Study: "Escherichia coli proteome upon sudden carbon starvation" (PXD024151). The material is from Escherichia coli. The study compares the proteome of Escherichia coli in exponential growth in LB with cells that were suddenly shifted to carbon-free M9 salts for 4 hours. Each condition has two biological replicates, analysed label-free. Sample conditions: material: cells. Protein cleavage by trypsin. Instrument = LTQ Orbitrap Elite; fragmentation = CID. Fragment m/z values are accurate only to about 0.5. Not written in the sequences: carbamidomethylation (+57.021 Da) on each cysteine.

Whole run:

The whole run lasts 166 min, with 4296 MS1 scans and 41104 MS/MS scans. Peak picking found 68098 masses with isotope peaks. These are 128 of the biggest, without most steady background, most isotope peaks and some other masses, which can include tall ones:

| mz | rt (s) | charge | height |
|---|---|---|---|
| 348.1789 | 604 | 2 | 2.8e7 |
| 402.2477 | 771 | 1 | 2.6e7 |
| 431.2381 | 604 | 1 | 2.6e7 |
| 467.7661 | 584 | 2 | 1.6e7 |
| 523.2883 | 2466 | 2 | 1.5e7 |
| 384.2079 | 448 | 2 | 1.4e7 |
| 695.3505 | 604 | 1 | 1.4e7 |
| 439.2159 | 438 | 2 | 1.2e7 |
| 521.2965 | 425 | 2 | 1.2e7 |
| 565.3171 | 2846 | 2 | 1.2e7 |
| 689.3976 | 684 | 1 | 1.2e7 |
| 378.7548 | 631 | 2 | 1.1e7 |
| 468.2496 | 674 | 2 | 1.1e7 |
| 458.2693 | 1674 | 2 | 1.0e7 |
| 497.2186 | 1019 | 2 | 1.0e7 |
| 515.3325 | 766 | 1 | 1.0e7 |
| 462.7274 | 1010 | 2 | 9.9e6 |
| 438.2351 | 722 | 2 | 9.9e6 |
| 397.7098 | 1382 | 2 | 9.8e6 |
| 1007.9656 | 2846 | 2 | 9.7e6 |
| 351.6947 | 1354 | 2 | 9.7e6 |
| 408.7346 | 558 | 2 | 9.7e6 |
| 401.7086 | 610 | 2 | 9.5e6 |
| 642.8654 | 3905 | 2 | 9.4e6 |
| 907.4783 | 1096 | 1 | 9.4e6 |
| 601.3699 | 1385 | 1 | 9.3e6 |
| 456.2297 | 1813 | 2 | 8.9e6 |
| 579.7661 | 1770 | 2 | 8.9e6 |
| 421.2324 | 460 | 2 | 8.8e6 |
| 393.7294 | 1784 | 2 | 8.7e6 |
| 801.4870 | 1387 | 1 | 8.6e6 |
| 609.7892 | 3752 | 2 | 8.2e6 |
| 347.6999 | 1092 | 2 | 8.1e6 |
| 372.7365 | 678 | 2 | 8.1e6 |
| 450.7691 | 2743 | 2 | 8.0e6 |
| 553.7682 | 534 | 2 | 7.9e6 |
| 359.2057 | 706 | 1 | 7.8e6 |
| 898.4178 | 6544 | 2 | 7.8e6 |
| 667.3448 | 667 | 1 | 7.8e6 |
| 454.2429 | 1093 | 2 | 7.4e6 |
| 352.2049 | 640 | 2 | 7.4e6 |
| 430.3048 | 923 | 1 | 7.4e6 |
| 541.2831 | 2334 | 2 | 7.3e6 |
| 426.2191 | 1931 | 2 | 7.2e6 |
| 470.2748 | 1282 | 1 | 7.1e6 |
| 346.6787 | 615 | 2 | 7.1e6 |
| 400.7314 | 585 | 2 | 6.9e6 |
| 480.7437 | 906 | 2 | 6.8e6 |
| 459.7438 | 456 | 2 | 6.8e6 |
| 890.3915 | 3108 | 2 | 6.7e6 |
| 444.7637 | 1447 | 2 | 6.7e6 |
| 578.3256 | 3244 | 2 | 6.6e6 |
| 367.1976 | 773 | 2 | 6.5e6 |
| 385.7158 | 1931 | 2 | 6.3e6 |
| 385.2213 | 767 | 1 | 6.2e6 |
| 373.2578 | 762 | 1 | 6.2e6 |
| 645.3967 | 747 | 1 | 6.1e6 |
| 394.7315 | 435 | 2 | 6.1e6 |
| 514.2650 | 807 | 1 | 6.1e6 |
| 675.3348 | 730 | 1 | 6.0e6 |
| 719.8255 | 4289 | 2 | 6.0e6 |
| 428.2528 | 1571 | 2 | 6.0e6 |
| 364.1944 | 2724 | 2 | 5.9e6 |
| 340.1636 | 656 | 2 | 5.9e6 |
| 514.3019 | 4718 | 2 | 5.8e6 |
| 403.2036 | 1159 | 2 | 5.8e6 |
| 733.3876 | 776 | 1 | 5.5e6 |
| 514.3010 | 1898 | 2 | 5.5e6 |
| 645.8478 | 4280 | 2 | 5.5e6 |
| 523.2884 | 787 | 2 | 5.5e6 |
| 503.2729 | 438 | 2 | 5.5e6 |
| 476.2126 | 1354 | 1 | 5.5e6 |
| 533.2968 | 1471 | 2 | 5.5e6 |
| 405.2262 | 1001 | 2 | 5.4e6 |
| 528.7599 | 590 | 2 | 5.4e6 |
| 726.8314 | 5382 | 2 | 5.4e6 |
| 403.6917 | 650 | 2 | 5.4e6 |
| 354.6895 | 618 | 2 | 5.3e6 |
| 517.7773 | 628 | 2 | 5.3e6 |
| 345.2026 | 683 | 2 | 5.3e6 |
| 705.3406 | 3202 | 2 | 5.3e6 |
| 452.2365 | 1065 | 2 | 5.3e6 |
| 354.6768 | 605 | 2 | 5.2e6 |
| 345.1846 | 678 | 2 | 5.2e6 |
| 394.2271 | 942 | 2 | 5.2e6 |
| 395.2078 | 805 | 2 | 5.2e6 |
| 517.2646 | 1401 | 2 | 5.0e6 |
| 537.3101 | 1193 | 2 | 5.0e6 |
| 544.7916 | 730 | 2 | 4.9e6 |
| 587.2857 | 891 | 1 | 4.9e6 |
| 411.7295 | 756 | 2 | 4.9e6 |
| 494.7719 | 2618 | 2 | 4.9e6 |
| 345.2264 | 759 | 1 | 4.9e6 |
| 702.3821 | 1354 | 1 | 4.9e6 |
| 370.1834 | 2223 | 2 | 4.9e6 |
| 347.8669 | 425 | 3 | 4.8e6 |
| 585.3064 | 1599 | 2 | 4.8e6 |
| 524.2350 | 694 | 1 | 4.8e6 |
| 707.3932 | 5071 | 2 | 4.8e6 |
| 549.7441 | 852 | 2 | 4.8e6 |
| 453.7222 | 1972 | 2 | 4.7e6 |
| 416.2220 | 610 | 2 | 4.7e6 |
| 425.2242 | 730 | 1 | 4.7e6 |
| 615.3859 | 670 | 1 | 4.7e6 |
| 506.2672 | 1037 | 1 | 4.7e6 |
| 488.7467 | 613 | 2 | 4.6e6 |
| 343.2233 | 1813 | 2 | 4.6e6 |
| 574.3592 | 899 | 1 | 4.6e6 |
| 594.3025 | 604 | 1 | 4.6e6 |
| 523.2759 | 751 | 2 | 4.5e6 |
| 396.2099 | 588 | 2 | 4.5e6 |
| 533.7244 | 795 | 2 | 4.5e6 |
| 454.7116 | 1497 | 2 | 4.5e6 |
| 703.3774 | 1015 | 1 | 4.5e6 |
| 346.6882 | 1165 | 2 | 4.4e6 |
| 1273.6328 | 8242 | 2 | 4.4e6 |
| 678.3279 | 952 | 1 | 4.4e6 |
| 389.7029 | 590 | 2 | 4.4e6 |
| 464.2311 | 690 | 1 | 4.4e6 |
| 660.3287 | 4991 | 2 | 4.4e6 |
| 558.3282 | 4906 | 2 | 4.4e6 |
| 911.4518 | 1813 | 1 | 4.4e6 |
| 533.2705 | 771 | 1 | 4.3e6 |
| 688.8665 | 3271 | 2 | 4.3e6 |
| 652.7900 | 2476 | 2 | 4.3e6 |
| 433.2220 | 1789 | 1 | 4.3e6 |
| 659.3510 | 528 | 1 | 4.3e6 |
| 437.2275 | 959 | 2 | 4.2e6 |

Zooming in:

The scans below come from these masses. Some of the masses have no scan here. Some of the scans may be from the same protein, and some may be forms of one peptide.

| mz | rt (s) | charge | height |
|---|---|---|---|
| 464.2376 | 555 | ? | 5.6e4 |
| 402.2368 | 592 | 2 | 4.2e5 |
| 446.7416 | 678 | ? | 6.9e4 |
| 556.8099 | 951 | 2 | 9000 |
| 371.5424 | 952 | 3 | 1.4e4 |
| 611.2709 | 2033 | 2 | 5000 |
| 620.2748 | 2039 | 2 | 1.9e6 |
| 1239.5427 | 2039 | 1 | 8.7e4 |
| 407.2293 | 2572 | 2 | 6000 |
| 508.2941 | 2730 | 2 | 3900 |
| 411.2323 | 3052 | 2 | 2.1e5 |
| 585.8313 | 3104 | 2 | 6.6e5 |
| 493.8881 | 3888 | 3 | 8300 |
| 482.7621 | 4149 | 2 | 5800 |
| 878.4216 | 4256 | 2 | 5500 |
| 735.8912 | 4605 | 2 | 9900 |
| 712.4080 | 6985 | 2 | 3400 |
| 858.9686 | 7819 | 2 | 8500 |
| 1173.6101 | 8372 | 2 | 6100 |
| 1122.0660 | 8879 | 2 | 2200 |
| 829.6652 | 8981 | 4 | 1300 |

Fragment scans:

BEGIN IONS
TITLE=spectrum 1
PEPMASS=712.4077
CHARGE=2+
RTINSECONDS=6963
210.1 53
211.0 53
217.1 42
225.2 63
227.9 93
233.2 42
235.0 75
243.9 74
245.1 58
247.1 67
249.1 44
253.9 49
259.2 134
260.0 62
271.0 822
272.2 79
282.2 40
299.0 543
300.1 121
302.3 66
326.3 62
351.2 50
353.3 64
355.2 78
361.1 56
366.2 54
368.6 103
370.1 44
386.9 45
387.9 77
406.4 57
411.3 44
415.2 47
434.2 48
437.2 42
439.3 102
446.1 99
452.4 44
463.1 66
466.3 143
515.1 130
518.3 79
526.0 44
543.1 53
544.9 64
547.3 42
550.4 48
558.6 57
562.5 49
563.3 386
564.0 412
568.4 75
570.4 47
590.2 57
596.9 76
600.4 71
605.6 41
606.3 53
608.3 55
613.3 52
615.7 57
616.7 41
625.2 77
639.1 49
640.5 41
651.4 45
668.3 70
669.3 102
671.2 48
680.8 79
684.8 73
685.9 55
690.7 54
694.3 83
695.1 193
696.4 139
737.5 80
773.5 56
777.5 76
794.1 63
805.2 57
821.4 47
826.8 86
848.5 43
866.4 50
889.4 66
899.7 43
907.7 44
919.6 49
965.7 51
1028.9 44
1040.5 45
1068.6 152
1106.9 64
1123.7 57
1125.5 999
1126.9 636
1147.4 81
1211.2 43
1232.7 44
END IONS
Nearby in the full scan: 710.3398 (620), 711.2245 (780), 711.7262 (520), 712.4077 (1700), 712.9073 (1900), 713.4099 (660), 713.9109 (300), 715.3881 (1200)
Potential peptides:
#1 AAGVPPGPLFQELK (prob. 98%)
Protein: Ribonuclease BN (rbn, P0A8V0)
Ion assignments: 1125.5 (y10), 271.0 (a4), 299.0 (b4), 563.3 (y10^2), 466.3 (y8^2), 515.1 (y9^2), 1147.4 (b12-NH3), 777.5 (y6), 889.4 (b10-H2O), 550.4 (b7)

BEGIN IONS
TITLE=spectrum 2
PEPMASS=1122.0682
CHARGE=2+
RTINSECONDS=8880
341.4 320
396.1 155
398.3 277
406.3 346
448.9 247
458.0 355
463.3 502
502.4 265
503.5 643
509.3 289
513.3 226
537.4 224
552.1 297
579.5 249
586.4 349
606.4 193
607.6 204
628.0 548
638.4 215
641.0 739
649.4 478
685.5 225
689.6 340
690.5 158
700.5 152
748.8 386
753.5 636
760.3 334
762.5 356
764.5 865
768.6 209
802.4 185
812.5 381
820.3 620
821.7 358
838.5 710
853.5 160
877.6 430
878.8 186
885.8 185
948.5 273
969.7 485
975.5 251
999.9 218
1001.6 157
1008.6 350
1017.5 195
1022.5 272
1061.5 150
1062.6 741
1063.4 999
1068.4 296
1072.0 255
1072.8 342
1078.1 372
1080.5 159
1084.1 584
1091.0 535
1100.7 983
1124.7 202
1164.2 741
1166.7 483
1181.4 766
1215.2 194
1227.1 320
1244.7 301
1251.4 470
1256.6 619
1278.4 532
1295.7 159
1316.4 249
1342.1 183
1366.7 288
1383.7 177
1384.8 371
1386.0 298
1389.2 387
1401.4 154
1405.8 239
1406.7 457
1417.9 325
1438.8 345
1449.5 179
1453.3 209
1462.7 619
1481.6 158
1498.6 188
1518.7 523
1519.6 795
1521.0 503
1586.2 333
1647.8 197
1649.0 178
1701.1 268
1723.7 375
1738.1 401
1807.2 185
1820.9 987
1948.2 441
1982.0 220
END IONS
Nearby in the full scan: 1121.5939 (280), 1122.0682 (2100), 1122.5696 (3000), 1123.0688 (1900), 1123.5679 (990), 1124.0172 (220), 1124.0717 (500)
Potential peptides:
#1 TPPGAGDEIQLTDAIDM(ox)LIEK (prob. 99%)
Protein: UTP--glucose-1-phosphate uridylyltransferase (galU, P0AEP5)
Ion assignments: 1063.4 (y9), 764.5 (y6), 838.5 (b9), 820.3 (b9-H2O), 1518.7 (y13), 649.4 (y5), 1948.2 (y18), 877.6 (y7), 1723.7 (b17-H2O), 406.3 (b5-H2O), 1366.7 (b14), 948.5 (y8), 502.4 (y4), 1405.8 (y12), 1647.8 (y14), 878.8 (y7 isotope), 1649.0 (y14 isotope), 1295.7 (b13), 396.1 (a5), 1061.5 (b11-H2O)

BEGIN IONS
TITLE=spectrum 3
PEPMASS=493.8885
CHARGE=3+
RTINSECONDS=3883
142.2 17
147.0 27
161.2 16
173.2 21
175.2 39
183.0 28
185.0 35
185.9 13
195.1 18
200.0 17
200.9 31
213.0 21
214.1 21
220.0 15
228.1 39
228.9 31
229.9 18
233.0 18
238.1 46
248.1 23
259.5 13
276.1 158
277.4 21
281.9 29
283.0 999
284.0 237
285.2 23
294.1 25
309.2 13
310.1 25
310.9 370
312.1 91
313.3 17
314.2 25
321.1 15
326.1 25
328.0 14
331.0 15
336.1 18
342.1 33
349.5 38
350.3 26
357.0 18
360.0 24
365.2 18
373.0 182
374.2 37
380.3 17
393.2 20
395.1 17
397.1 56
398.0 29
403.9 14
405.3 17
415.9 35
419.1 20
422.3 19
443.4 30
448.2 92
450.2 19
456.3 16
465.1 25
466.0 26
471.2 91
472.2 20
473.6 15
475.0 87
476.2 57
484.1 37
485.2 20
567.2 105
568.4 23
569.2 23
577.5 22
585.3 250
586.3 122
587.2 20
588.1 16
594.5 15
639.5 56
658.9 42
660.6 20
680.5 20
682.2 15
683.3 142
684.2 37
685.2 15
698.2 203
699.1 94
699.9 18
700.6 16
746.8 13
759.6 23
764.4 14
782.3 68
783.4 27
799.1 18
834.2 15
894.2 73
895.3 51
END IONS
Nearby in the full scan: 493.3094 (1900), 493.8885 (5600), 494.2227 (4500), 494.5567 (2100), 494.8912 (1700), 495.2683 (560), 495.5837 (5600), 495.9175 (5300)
Potential peptides:
#1 YFCDPVMGHPEK (prob. 99%)
Protein: Pyridoxal kinase PdxY (pdxY, Q8X649)
Ion assignments: 283.0 (a2), 310.9 (b2), 585.3 (y10^2), 698.2 (y6), 373.0 (y3), 276.1 (y2), 683.3 (b5), 567.2 (y5), 699.1 (y6 isotope), 448.2 (y8^2 or b7-H2O^2), 471.2 (b3), 782.3 (b6), 684.2 (b5 isotope), 783.4 (b6 isotope), 147.0 (y1), 568.4 (y5 isotope), 472.2 (b3 isotope)

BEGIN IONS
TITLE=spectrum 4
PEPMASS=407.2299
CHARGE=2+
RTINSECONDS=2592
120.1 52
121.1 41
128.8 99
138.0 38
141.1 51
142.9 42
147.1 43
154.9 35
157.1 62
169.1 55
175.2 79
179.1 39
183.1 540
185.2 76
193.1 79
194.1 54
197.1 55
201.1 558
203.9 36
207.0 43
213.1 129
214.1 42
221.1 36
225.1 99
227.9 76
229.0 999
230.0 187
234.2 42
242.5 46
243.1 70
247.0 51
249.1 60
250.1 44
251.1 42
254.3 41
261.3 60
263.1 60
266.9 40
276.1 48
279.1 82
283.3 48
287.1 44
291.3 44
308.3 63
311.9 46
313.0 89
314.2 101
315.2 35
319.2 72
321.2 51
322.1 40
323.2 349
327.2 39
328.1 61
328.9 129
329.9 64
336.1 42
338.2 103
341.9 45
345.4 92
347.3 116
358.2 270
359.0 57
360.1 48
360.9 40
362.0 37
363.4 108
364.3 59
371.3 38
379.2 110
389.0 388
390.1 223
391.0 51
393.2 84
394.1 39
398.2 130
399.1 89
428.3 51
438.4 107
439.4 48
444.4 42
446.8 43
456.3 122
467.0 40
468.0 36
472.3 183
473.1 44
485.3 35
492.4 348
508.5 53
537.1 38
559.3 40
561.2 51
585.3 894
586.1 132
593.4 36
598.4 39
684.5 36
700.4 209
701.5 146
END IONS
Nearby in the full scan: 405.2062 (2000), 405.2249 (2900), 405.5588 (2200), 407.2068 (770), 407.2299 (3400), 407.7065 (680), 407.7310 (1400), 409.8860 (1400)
Potential peptides:
#1 LDLNPGGK (prob. 99%)
Protein: Lipophilic envelope-spanning tunnel protein B (letB, P76272)
Ion assignments: 229.0 (b2), 585.3 (y6), 201.1 (a2), 358.2 (y4), 700.4 (y7), 472.3 (y5), 586.1 (y6 isotope), 398.2 (prec-H2O^2), 456.3 (b4), 314.2 (a3), 359.0 (y4 isotope), 147.1 (y1)

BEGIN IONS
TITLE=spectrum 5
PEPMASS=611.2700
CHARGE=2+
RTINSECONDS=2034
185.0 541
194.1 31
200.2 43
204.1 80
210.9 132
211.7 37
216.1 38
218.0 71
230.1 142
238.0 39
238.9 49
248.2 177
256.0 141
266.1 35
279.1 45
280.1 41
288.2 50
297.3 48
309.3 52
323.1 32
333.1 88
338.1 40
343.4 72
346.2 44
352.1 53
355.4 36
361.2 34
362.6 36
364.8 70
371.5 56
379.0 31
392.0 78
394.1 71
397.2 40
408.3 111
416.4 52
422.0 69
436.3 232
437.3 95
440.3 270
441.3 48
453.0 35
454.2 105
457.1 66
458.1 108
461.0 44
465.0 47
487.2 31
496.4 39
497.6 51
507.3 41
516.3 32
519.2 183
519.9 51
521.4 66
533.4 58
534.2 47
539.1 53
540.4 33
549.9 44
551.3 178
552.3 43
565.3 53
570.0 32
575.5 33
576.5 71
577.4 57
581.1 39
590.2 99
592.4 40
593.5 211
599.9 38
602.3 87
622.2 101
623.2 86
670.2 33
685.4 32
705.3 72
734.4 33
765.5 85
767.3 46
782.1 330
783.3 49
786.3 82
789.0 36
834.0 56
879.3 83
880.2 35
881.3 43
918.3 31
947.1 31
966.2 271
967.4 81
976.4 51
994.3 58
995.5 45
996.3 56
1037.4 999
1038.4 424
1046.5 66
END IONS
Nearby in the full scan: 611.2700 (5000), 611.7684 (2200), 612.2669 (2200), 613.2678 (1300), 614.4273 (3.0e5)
Potential peptides:
#1 AIASD(-h2o)CADGMTK (prob. 85%)
#2 AIAS(-h2o)DCADGMTK (prob. 5%)
Protein: Dihydrolipoyl dehydrogenase (lpdA, P0A9P2)
Ion assignments for the first candidate: 1037.4 (y10), 185.0 (b2), 1038.4 (y10 isotope), 782.1 (y7), 966.2 (y9), 440.3 (b5 or y8^2), 436.3 (y4), 519.2 (y10^2), 551.3 (y5), 248.2 (y2), 230.1 (y2-H2O), 256.0 (b3), 622.2 (y6), 437.3 (y4 isotope), 602.3 (prec-H2O^2), 879.3 (y8), 786.3 (b8), 967.4 (y9 isotope), 552.3 (y5 isotope), 880.2 (y8 isotope), 361.2 (y3-H2O)

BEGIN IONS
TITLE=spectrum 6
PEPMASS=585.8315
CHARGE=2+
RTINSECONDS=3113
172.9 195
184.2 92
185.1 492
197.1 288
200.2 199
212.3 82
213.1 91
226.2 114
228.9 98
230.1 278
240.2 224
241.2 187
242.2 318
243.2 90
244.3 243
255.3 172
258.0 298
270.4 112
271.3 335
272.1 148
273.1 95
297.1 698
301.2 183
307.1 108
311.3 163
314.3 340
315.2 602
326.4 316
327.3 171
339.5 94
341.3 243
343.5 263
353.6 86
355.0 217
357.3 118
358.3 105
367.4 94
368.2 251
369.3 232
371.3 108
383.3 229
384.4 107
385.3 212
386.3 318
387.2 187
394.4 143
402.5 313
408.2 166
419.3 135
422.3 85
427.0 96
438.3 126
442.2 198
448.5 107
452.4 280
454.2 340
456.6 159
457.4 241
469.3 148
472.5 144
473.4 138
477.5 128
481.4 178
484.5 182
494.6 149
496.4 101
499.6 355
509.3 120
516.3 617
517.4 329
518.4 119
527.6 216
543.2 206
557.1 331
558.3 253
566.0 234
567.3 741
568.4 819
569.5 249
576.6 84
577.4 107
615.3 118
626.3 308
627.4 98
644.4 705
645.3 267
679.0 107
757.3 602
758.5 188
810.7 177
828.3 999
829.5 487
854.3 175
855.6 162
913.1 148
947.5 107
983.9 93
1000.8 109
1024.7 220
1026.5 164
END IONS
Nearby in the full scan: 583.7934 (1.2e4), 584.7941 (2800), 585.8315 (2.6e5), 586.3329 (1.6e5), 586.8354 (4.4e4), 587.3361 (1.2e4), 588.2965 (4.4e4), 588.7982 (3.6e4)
Potential peptides: unassigned

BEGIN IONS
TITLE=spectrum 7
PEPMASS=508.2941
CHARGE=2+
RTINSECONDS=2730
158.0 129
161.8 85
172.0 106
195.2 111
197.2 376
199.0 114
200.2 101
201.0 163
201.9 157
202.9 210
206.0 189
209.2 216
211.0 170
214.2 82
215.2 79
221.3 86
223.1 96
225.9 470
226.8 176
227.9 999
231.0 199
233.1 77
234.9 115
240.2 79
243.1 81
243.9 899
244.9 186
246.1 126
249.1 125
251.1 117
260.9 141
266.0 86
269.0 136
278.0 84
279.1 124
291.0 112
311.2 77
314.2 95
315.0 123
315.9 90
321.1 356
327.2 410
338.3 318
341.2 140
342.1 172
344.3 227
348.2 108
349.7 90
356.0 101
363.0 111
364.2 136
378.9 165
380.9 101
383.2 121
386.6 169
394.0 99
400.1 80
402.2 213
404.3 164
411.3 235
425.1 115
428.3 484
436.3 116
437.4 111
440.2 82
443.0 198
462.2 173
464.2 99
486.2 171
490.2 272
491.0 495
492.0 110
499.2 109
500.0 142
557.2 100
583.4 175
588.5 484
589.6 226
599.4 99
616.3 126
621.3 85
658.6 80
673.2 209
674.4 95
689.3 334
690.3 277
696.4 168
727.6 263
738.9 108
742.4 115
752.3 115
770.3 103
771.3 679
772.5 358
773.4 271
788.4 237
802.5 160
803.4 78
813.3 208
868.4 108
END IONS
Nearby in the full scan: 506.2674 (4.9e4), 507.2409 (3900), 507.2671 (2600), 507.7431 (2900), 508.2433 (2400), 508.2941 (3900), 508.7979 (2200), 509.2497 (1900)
Potential peptides:
#1 INVTPSAVSK (prob. 95%)
Protein: HTH-type transcriptional regulator YidZ (yidZ, P31463)
Ion assignments: 227.9 (b2), 491.0 (y5), 428.3 (b4), 588.5 (y6), 327.2 (b3), 689.3 (y7), 788.4 (y8), 411.3 (b4-NH3), 589.6 (y6 isotope), 211.0 (b2-NH3), 404.3 (y4), 492.0 (y5 isotope), 499.2 (prec-H2O^2)

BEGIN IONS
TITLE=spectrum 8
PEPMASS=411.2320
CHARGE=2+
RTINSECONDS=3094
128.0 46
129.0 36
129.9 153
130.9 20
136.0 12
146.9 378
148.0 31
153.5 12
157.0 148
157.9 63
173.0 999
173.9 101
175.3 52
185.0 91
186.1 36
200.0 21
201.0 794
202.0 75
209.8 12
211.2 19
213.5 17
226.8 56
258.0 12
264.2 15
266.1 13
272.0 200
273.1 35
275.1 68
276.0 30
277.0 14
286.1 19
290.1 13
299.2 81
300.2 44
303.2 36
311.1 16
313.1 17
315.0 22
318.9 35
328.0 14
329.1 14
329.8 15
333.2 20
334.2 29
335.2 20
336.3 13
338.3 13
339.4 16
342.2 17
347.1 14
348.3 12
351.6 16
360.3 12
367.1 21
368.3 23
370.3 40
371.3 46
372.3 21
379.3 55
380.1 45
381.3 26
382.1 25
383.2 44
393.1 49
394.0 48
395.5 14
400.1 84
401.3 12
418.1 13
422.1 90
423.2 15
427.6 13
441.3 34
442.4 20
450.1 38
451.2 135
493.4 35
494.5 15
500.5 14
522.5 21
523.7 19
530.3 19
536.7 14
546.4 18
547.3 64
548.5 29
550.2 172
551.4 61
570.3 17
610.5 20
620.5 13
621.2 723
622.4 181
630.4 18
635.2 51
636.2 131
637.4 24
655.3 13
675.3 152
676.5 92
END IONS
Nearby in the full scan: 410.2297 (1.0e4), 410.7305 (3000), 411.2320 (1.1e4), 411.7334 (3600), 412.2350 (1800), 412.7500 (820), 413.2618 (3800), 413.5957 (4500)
Potential peptides:
#1 SLAGAFKQ (prob. 99%)
Protein: Mechanosensing system component YbdG (ybdG, P0AAT4)
Ion assignments: 173.0 (a2), 201.0 (b2), 621.2 (y6), 146.9 (y1), 272.0 (b3), 622.4 (y6 isotope), 550.2 (y5), 129.9 (y1-NH3), 675.3 (b7), 422.1 (y3), 400.1 (b5), 275.1 (y2), 547.3 (b6), 551.4 (y5 isotope), 423.2 (y3 isotope), 401.3 (b5 isotope)

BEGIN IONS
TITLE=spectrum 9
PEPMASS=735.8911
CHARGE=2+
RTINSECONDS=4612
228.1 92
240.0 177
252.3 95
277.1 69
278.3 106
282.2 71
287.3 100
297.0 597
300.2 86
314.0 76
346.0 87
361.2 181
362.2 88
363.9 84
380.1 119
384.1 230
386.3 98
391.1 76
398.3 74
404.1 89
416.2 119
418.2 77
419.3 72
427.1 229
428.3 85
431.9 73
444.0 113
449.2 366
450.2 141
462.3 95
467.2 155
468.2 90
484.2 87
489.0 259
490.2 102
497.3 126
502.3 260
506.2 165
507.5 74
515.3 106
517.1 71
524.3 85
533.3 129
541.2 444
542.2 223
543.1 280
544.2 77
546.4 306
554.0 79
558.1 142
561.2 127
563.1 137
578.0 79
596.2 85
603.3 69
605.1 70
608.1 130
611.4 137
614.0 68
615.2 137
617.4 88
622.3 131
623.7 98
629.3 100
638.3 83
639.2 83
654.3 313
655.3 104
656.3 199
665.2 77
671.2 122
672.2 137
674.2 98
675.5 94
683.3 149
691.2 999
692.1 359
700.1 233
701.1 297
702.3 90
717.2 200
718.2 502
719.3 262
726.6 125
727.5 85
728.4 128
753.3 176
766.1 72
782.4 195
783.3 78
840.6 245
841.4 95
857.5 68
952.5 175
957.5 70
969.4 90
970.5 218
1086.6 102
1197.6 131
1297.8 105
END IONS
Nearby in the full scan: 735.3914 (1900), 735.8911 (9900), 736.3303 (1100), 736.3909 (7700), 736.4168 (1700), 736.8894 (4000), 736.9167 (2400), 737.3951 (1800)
Potential peptides:
#1 (pyro)-QQGSTESVLNLRR (prob. 99%)
Protein: Mechanosensing system component YbdG (ybdG, P0AAT4)
Ion assignments: 297.0 (b3), 541.2 (y4-NH3), 654.3 (y5-NH3), 701.1 (b7), 384.1 (b4), 240.0 (b2), 467.2 (b5-H2O), 558.1 (y4), 655.3 (y5-NH3 isotope), 596.2 (b6-H2O), 314.0 (y2-NH3), 857.5 (y7), 614.0 (b6)

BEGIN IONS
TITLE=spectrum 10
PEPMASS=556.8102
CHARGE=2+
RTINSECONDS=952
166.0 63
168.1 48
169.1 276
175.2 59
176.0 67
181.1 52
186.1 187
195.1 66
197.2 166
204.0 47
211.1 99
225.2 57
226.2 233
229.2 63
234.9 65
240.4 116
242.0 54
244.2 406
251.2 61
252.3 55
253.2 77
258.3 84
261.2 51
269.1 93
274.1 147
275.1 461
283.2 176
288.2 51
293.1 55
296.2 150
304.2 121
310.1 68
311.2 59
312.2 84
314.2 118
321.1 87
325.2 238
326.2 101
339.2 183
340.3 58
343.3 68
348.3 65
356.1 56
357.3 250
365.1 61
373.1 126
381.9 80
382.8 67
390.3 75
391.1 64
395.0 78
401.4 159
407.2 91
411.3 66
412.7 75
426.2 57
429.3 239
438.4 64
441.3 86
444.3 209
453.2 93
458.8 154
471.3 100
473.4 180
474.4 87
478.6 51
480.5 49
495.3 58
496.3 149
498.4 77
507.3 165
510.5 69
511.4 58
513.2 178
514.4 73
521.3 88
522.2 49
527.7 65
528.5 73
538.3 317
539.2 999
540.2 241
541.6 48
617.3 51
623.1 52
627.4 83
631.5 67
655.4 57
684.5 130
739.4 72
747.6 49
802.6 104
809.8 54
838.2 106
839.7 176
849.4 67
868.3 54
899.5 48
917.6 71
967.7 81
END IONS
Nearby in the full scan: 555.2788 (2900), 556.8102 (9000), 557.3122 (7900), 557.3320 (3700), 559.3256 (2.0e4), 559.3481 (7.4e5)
Potential peptides:
#1 VPNGKNLDAGK (prob. 99%)
Protein: Dihydrolipoyl dehydrogenase (lpdA, P0A9P2)
Ion assignments: 275.1 (y3), 169.1 (a2), 186.1 (y2-H2O), 283.2 (a3), 197.2 (b2), 507.3 (y10^2), 458.8 (y9^2), 496.3 (b5), 373.1 (y4-NH3 or y7^2), 802.6 (y8), 390.3 (y4), 293.1 (b3-H2O), 617.3 (y6), 899.5 (y9-NH3), 204.0 (y2)

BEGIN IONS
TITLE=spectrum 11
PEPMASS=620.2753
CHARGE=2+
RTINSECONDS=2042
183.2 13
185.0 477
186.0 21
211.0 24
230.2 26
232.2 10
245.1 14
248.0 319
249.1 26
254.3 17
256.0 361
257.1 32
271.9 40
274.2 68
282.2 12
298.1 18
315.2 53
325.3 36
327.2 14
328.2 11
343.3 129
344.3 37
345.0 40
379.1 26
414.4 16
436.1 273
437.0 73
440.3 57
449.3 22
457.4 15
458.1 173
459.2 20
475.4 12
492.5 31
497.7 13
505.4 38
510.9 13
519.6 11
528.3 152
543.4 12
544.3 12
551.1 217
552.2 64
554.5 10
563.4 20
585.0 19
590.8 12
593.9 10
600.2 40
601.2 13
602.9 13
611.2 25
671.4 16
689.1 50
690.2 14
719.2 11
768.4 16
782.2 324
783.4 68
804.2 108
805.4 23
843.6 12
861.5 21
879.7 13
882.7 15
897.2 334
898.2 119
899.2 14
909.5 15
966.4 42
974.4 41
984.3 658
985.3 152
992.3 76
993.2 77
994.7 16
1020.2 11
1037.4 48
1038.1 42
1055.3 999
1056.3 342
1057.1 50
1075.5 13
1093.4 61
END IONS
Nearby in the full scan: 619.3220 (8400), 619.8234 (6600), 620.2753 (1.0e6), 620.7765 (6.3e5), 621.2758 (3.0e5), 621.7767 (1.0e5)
Against scan 5, the neutral mass is about 18.01 Da heavier. The peaks in common include scan 5's b2, b3, y2, y4, y5 and y7. Shifted by that mass, divided by the ion's charge: scan 5's b8 to 804.2, y8 to 897.2, y9 to 984.3, y10 to 1055.3, y10^2 to 528.3.
Potential peptides:
#1 AIASDCADGMTK (prob. 99%)
Protein: Dihydrolipoyl dehydrogenase (lpdA, P0A9P2)
Ion assignments: 1055.3 (y10), 984.3 (y9), 185.0 (b2), 256.0 (b3), 1056.3 (y10 isotope), 897.2 (y8), 782.2 (y7), 248.0 (y2), 436.1 (y4), 551.1 (y5), 458.1 (b5), 985.3 (y9 isotope), 528.3 (y10^2), 343.3 (b4), 898.2 (y8 isotope), 804.2 (b8), 992.3 (b10), 437.0 (y4 isotope), 783.4 (y7 isotope), 552.2 (y5 isotope), 1093.4 (b11), 315.2 (a4), 689.1 (b7), 1037.4 (y10-H2O), 966.4 (y9-H2O), 600.2 (b6-H2O), 379.1 (y3), 611.2 (prec-H2O^2), 805.4 (b8 isotope), 449.3 (y8^2), 459.2 (b5 isotope), 690.2 (b7 isotope), 601.2 (b6-H2O isotope)

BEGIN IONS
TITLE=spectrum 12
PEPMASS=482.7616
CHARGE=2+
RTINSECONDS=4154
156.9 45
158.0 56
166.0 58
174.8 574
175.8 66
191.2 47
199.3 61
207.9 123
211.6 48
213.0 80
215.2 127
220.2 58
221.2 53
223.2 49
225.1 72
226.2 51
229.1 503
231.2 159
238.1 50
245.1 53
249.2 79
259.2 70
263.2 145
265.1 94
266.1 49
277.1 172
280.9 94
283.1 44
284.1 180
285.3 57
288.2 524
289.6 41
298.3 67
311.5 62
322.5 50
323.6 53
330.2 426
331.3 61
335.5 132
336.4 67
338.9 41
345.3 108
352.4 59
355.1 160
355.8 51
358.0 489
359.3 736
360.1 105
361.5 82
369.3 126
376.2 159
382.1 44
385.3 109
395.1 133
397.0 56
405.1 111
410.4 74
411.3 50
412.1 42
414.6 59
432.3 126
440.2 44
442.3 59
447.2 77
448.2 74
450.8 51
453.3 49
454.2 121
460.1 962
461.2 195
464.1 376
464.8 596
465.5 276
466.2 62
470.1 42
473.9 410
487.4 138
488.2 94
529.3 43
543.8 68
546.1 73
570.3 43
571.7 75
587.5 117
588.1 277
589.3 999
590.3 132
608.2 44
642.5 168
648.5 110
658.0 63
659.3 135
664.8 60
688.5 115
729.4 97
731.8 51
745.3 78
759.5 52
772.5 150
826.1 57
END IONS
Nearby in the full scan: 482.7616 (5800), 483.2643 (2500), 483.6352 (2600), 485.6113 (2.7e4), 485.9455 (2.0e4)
Potential peptides:
#1 EFVETALR (prob. 99%)
Protein: Ribonuclease BN (rbn, P0A8V0)
Ion assignments: 589.3 (y5), 460.1 (y4), 359.3 (y3), 288.2 (y2), 473.9 (prec-H2O^2), 461.2 (y4 isotope), 277.1 (b2), 376.2 (b3), 772.5 (b7-H2O), 659.3 (b6-H2O), 590.3 (y5 isotope), 688.5 (y6), 360.1 (y3 isotope), 259.2 (b2-H2O), 442.3 (y4-H2O)

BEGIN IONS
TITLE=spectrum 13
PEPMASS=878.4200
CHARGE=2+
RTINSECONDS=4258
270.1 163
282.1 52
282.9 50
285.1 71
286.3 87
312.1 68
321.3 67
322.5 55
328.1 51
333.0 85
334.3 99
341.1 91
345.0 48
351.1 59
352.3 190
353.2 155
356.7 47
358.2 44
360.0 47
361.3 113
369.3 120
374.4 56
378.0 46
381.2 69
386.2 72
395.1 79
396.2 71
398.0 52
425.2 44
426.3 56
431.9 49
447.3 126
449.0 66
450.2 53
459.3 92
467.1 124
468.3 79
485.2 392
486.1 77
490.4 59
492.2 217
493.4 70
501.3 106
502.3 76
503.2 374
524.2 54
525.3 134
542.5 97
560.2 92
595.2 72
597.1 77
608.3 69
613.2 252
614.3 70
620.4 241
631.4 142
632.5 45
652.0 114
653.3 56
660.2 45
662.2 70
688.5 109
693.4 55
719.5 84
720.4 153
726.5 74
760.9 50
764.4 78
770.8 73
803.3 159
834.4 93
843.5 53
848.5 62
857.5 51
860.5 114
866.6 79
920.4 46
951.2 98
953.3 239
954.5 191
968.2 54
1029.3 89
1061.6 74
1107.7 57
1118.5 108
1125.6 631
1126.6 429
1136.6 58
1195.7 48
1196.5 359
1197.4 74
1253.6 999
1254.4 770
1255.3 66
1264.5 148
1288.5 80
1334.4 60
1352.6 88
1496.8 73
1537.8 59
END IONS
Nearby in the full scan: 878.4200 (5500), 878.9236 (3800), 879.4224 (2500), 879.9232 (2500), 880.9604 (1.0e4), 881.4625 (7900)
Potential peptides:
#1 SQSTVGAGDSM(ox)VGAMTLK (prob. 99%)
Protein: ATP-dependent 6-phosphofructokinase isozyme 2 (pfkB, P06999)
Ion assignments: 1253.6 (y13), 1254.4 (y13 isotope), 1125.6 (y11), 1126.6 (y11 isotope), 485.2 (b5-H2O), 503.2 (b5), 1196.5 (y12), 613.2 (b7-H2O), 620.4 (y6), 953.3 (y9), 492.2 (y4), 803.3 (b9), 1264.5 (b14), 631.4 (b7), 361.3 (y3), 688.5 (b8), 1118.5 (b12-H2O), 560.2 (b6), 1352.6 (y14), 719.5 (y7), 866.6 (y8), 1197.4 (y12 isotope), 1496.8 (b16), 386.2 (b4-H2O), 285.1 (b3-H2O), 493.4 (y4 isotope), 848.5 (y8-H2O), 1136.6 (b12), 660.2 (a8), 632.5 (b7 isotope)

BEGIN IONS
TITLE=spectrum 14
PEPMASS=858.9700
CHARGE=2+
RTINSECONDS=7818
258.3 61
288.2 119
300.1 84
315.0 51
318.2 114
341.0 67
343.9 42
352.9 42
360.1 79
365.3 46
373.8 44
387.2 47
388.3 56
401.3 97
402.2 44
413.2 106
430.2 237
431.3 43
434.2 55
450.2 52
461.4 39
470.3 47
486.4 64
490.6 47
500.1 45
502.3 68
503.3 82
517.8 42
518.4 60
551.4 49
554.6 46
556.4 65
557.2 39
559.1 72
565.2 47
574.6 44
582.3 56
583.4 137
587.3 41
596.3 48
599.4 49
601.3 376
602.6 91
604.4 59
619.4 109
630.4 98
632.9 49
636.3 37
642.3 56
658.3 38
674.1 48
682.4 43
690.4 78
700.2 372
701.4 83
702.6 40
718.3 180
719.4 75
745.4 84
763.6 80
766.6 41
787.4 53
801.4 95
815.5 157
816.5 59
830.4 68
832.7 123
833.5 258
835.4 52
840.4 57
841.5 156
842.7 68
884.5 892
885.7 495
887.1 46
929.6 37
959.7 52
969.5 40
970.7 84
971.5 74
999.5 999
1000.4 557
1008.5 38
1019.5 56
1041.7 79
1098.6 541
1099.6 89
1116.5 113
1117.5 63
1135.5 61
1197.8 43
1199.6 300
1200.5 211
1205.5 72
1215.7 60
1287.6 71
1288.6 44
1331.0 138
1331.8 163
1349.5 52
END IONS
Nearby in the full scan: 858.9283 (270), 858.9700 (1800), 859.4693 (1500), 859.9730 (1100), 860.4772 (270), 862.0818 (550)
Potential peptides:
#1 VTGEMTVDPSVVTLLR (prob. 99%)
Protein: Lipophilic envelope-spanning tunnel protein B (letB, P76272)
Ion assignments: 999.5 (y9), 884.5 (y8), 1000.4 (y9 isotope), 1098.6 (y10), 601.3 (y5), 700.2 (b7-H2O or y6), 1199.6 (y11), 833.5 (b8), 1200.5 (y11 isotope), 718.3 (b7), 1331.0 (y12), 583.4 (y5-H2O), 288.2 (y2), 1116.5 (b11), 619.4 (b6), 401.3 (y3), 1099.6 (y10 isotope), 690.4 (a7), 719.4 (b7 isotope), 502.3 (y4), 1117.5 (b11 isotope), 1215.7 (b12), 787.4 (y7), 387.2 (b4), 500.1 (b5-H2O), 682.4 (y6-H2O)

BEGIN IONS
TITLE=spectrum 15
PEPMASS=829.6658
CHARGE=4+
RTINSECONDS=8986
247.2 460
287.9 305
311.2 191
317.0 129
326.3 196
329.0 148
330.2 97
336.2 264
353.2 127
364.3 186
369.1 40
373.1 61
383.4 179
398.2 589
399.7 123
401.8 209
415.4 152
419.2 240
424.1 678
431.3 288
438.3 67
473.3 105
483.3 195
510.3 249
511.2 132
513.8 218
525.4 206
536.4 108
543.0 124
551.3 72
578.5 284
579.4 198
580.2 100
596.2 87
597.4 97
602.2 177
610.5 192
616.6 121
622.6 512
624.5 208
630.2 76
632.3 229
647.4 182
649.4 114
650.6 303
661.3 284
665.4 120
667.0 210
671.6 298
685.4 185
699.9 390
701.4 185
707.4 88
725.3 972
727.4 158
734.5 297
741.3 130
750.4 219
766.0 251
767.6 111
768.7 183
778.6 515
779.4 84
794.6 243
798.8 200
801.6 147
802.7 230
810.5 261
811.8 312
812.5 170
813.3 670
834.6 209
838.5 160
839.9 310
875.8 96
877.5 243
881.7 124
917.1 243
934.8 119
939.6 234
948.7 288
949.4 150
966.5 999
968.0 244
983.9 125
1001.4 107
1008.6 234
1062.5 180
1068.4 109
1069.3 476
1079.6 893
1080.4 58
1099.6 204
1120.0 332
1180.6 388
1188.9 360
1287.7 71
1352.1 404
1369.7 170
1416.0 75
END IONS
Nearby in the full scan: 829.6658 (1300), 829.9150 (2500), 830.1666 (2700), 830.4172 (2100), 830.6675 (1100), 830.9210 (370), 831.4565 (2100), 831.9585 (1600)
Potential peptides:
#1 TPPGAGDEIQLTDAIDMLIEKETVEAYHMK (prob. 90%)
Protein: UTP--glucose-1-phosphate uridylyltransferase (galU, P0AEP5)
Ion assignments: 966.5 (b10), 725.3 (b8), 1079.6 (b11), 424.1 (b5), 778.6 (y6), 1180.6 (b12), 877.5 (y7), 1369.7 (b26^2), 838.5 (b9), 415.4 (y3), 353.2 (b4), 649.4 (y5), 596.2 (b7), 779.4 (y6 isotope)

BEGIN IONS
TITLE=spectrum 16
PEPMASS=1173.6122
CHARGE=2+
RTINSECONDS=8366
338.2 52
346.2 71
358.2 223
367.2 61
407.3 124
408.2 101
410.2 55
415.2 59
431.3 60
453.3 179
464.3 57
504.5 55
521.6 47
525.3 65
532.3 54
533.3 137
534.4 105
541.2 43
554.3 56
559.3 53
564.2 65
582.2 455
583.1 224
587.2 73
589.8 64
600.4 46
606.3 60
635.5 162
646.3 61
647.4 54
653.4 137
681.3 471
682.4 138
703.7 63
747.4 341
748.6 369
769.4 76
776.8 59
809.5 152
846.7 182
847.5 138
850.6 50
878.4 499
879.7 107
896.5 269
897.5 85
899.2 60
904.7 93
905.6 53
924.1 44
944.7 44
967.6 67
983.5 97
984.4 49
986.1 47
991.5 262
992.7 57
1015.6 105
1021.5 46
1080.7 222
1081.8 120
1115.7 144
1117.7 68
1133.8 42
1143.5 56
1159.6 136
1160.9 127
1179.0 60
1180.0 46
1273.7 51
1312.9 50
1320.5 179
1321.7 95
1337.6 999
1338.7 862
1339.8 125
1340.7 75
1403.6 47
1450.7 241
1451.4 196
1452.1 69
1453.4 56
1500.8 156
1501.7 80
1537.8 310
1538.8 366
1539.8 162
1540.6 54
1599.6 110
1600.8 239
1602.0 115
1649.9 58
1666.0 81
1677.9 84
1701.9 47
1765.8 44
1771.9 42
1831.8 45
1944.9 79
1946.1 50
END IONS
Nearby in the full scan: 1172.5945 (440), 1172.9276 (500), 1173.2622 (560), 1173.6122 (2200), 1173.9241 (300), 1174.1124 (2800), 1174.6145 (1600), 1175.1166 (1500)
Potential peptides:
#1 (pyro)-QLLDEVQSICPPHVTIMQVR (prob. 99%)
Protein: UTP--glucose-1-phosphate uridylyltransferase (galU, P0AEP5)
Ion assignments: 1337.6 (y11), 1338.7 (y11 isotope), 878.4 (b8-H2O), 681.3 (b6), 582.2 (b5), 1538.8 (y13 isotope), 747.4 (y6), 1537.8 (y13), 896.5 (b8), 991.5 (b9-H2O), 1450.7 (y12), 583.1 (b5 isotope), 1080.7 (y9), 846.7 (y7), 453.3 (b4), 1500.8 (b13), 809.5 (b7), 682.4 (b6 isotope), 533.3 (y4), 653.4 (a6), 1159.6 (y10-H2O), 1081.8 (y9 isotope), 1599.6 (b14), 983.5 (y8), 897.5 (b8 isotope), 1666.0 (y14), 1501.7 (b13 isotope), 1944.9 (b17), 769.4 (y13^2), 564.2 (b5-H2O), 646.3 (y5), 554.3 (a5), 338.2 (b3), 1946.1 (b17 isotope), 984.4 (y8 isotope)

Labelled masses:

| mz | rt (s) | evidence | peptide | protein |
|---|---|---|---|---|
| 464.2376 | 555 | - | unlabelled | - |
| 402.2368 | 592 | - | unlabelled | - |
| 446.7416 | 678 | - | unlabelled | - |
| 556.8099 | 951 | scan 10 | VPNGKNLDAGK | lpdA |
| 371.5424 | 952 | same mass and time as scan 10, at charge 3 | VPNGKNLDAGK | lpdA |
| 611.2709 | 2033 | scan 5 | AIASD(-h2o)CADGMTK (site uncertain) | lpdA |
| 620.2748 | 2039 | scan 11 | AIASDCADGMTK | lpdA |
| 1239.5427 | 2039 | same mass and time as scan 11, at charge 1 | AIASDCADGMTK | lpdA |
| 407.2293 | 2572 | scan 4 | LDLNPGGK | letB |
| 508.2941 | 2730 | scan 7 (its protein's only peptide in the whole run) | INVTPSAVSK | yidZ (rests on one peptide) |
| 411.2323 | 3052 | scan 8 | SLAGAFKQ | ybdG |
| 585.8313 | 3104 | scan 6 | unlabelled | - |
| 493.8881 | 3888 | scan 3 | YFCDPVMGHPEK | pdxY |
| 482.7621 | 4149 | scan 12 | EFVETALR | rbn |
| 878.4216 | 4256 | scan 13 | SQSTVGAGDSM(ox)VGAMTLK | pfkB |
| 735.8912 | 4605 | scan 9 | (pyro)-QQGSTESVLNLRR | ybdG |
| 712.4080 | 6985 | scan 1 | AAGVPPGPLFQELK | rbn |
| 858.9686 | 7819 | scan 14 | VTGEMTVDPSVVTLLR | letB |
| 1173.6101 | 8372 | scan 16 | (pyro)-QLLDEVQSICPPHVTIMQVR | galU |
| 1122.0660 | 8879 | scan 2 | TPPGAGDEIQLTDAIDM(ox)LIEK | galU |
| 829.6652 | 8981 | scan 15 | TPPGAGDEIQLTDAIDMLIEKETVEAYHMK | galU |

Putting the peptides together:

- Scans 1 and 12: 2 peptides of Ribonuclease BN (rbn, P0A8V0). These scans cover residues 99-106 and 166-179 of its 305 residues.
- Scans 2, 15 and 16: 3 peptides of UTP--glucose-1-phosphate uridylyltransferase (galU, P0AEP5). These scans cover residues 89-108 and 231-260 of its 302 residues.
- Scans 4 and 14: 2 peptides of Lipophilic envelope-spanning tunnel protein B (letB, P76272). These scans cover residues 313-336 of its 877 residues.
- Scans 5, 10 and 11: 2 peptides of Dihydrolipoyl dehydrogenase (lpdA, P0A9P2). These scans cover residues 274-284 and 387-398 of its 474 residues.
- Scans 8 and 9: 2 peptides of Mechanosensing system component YbdG (ybdG, P0AAT4). These scans cover residues 308-320 and 408-415 of its 415 residues.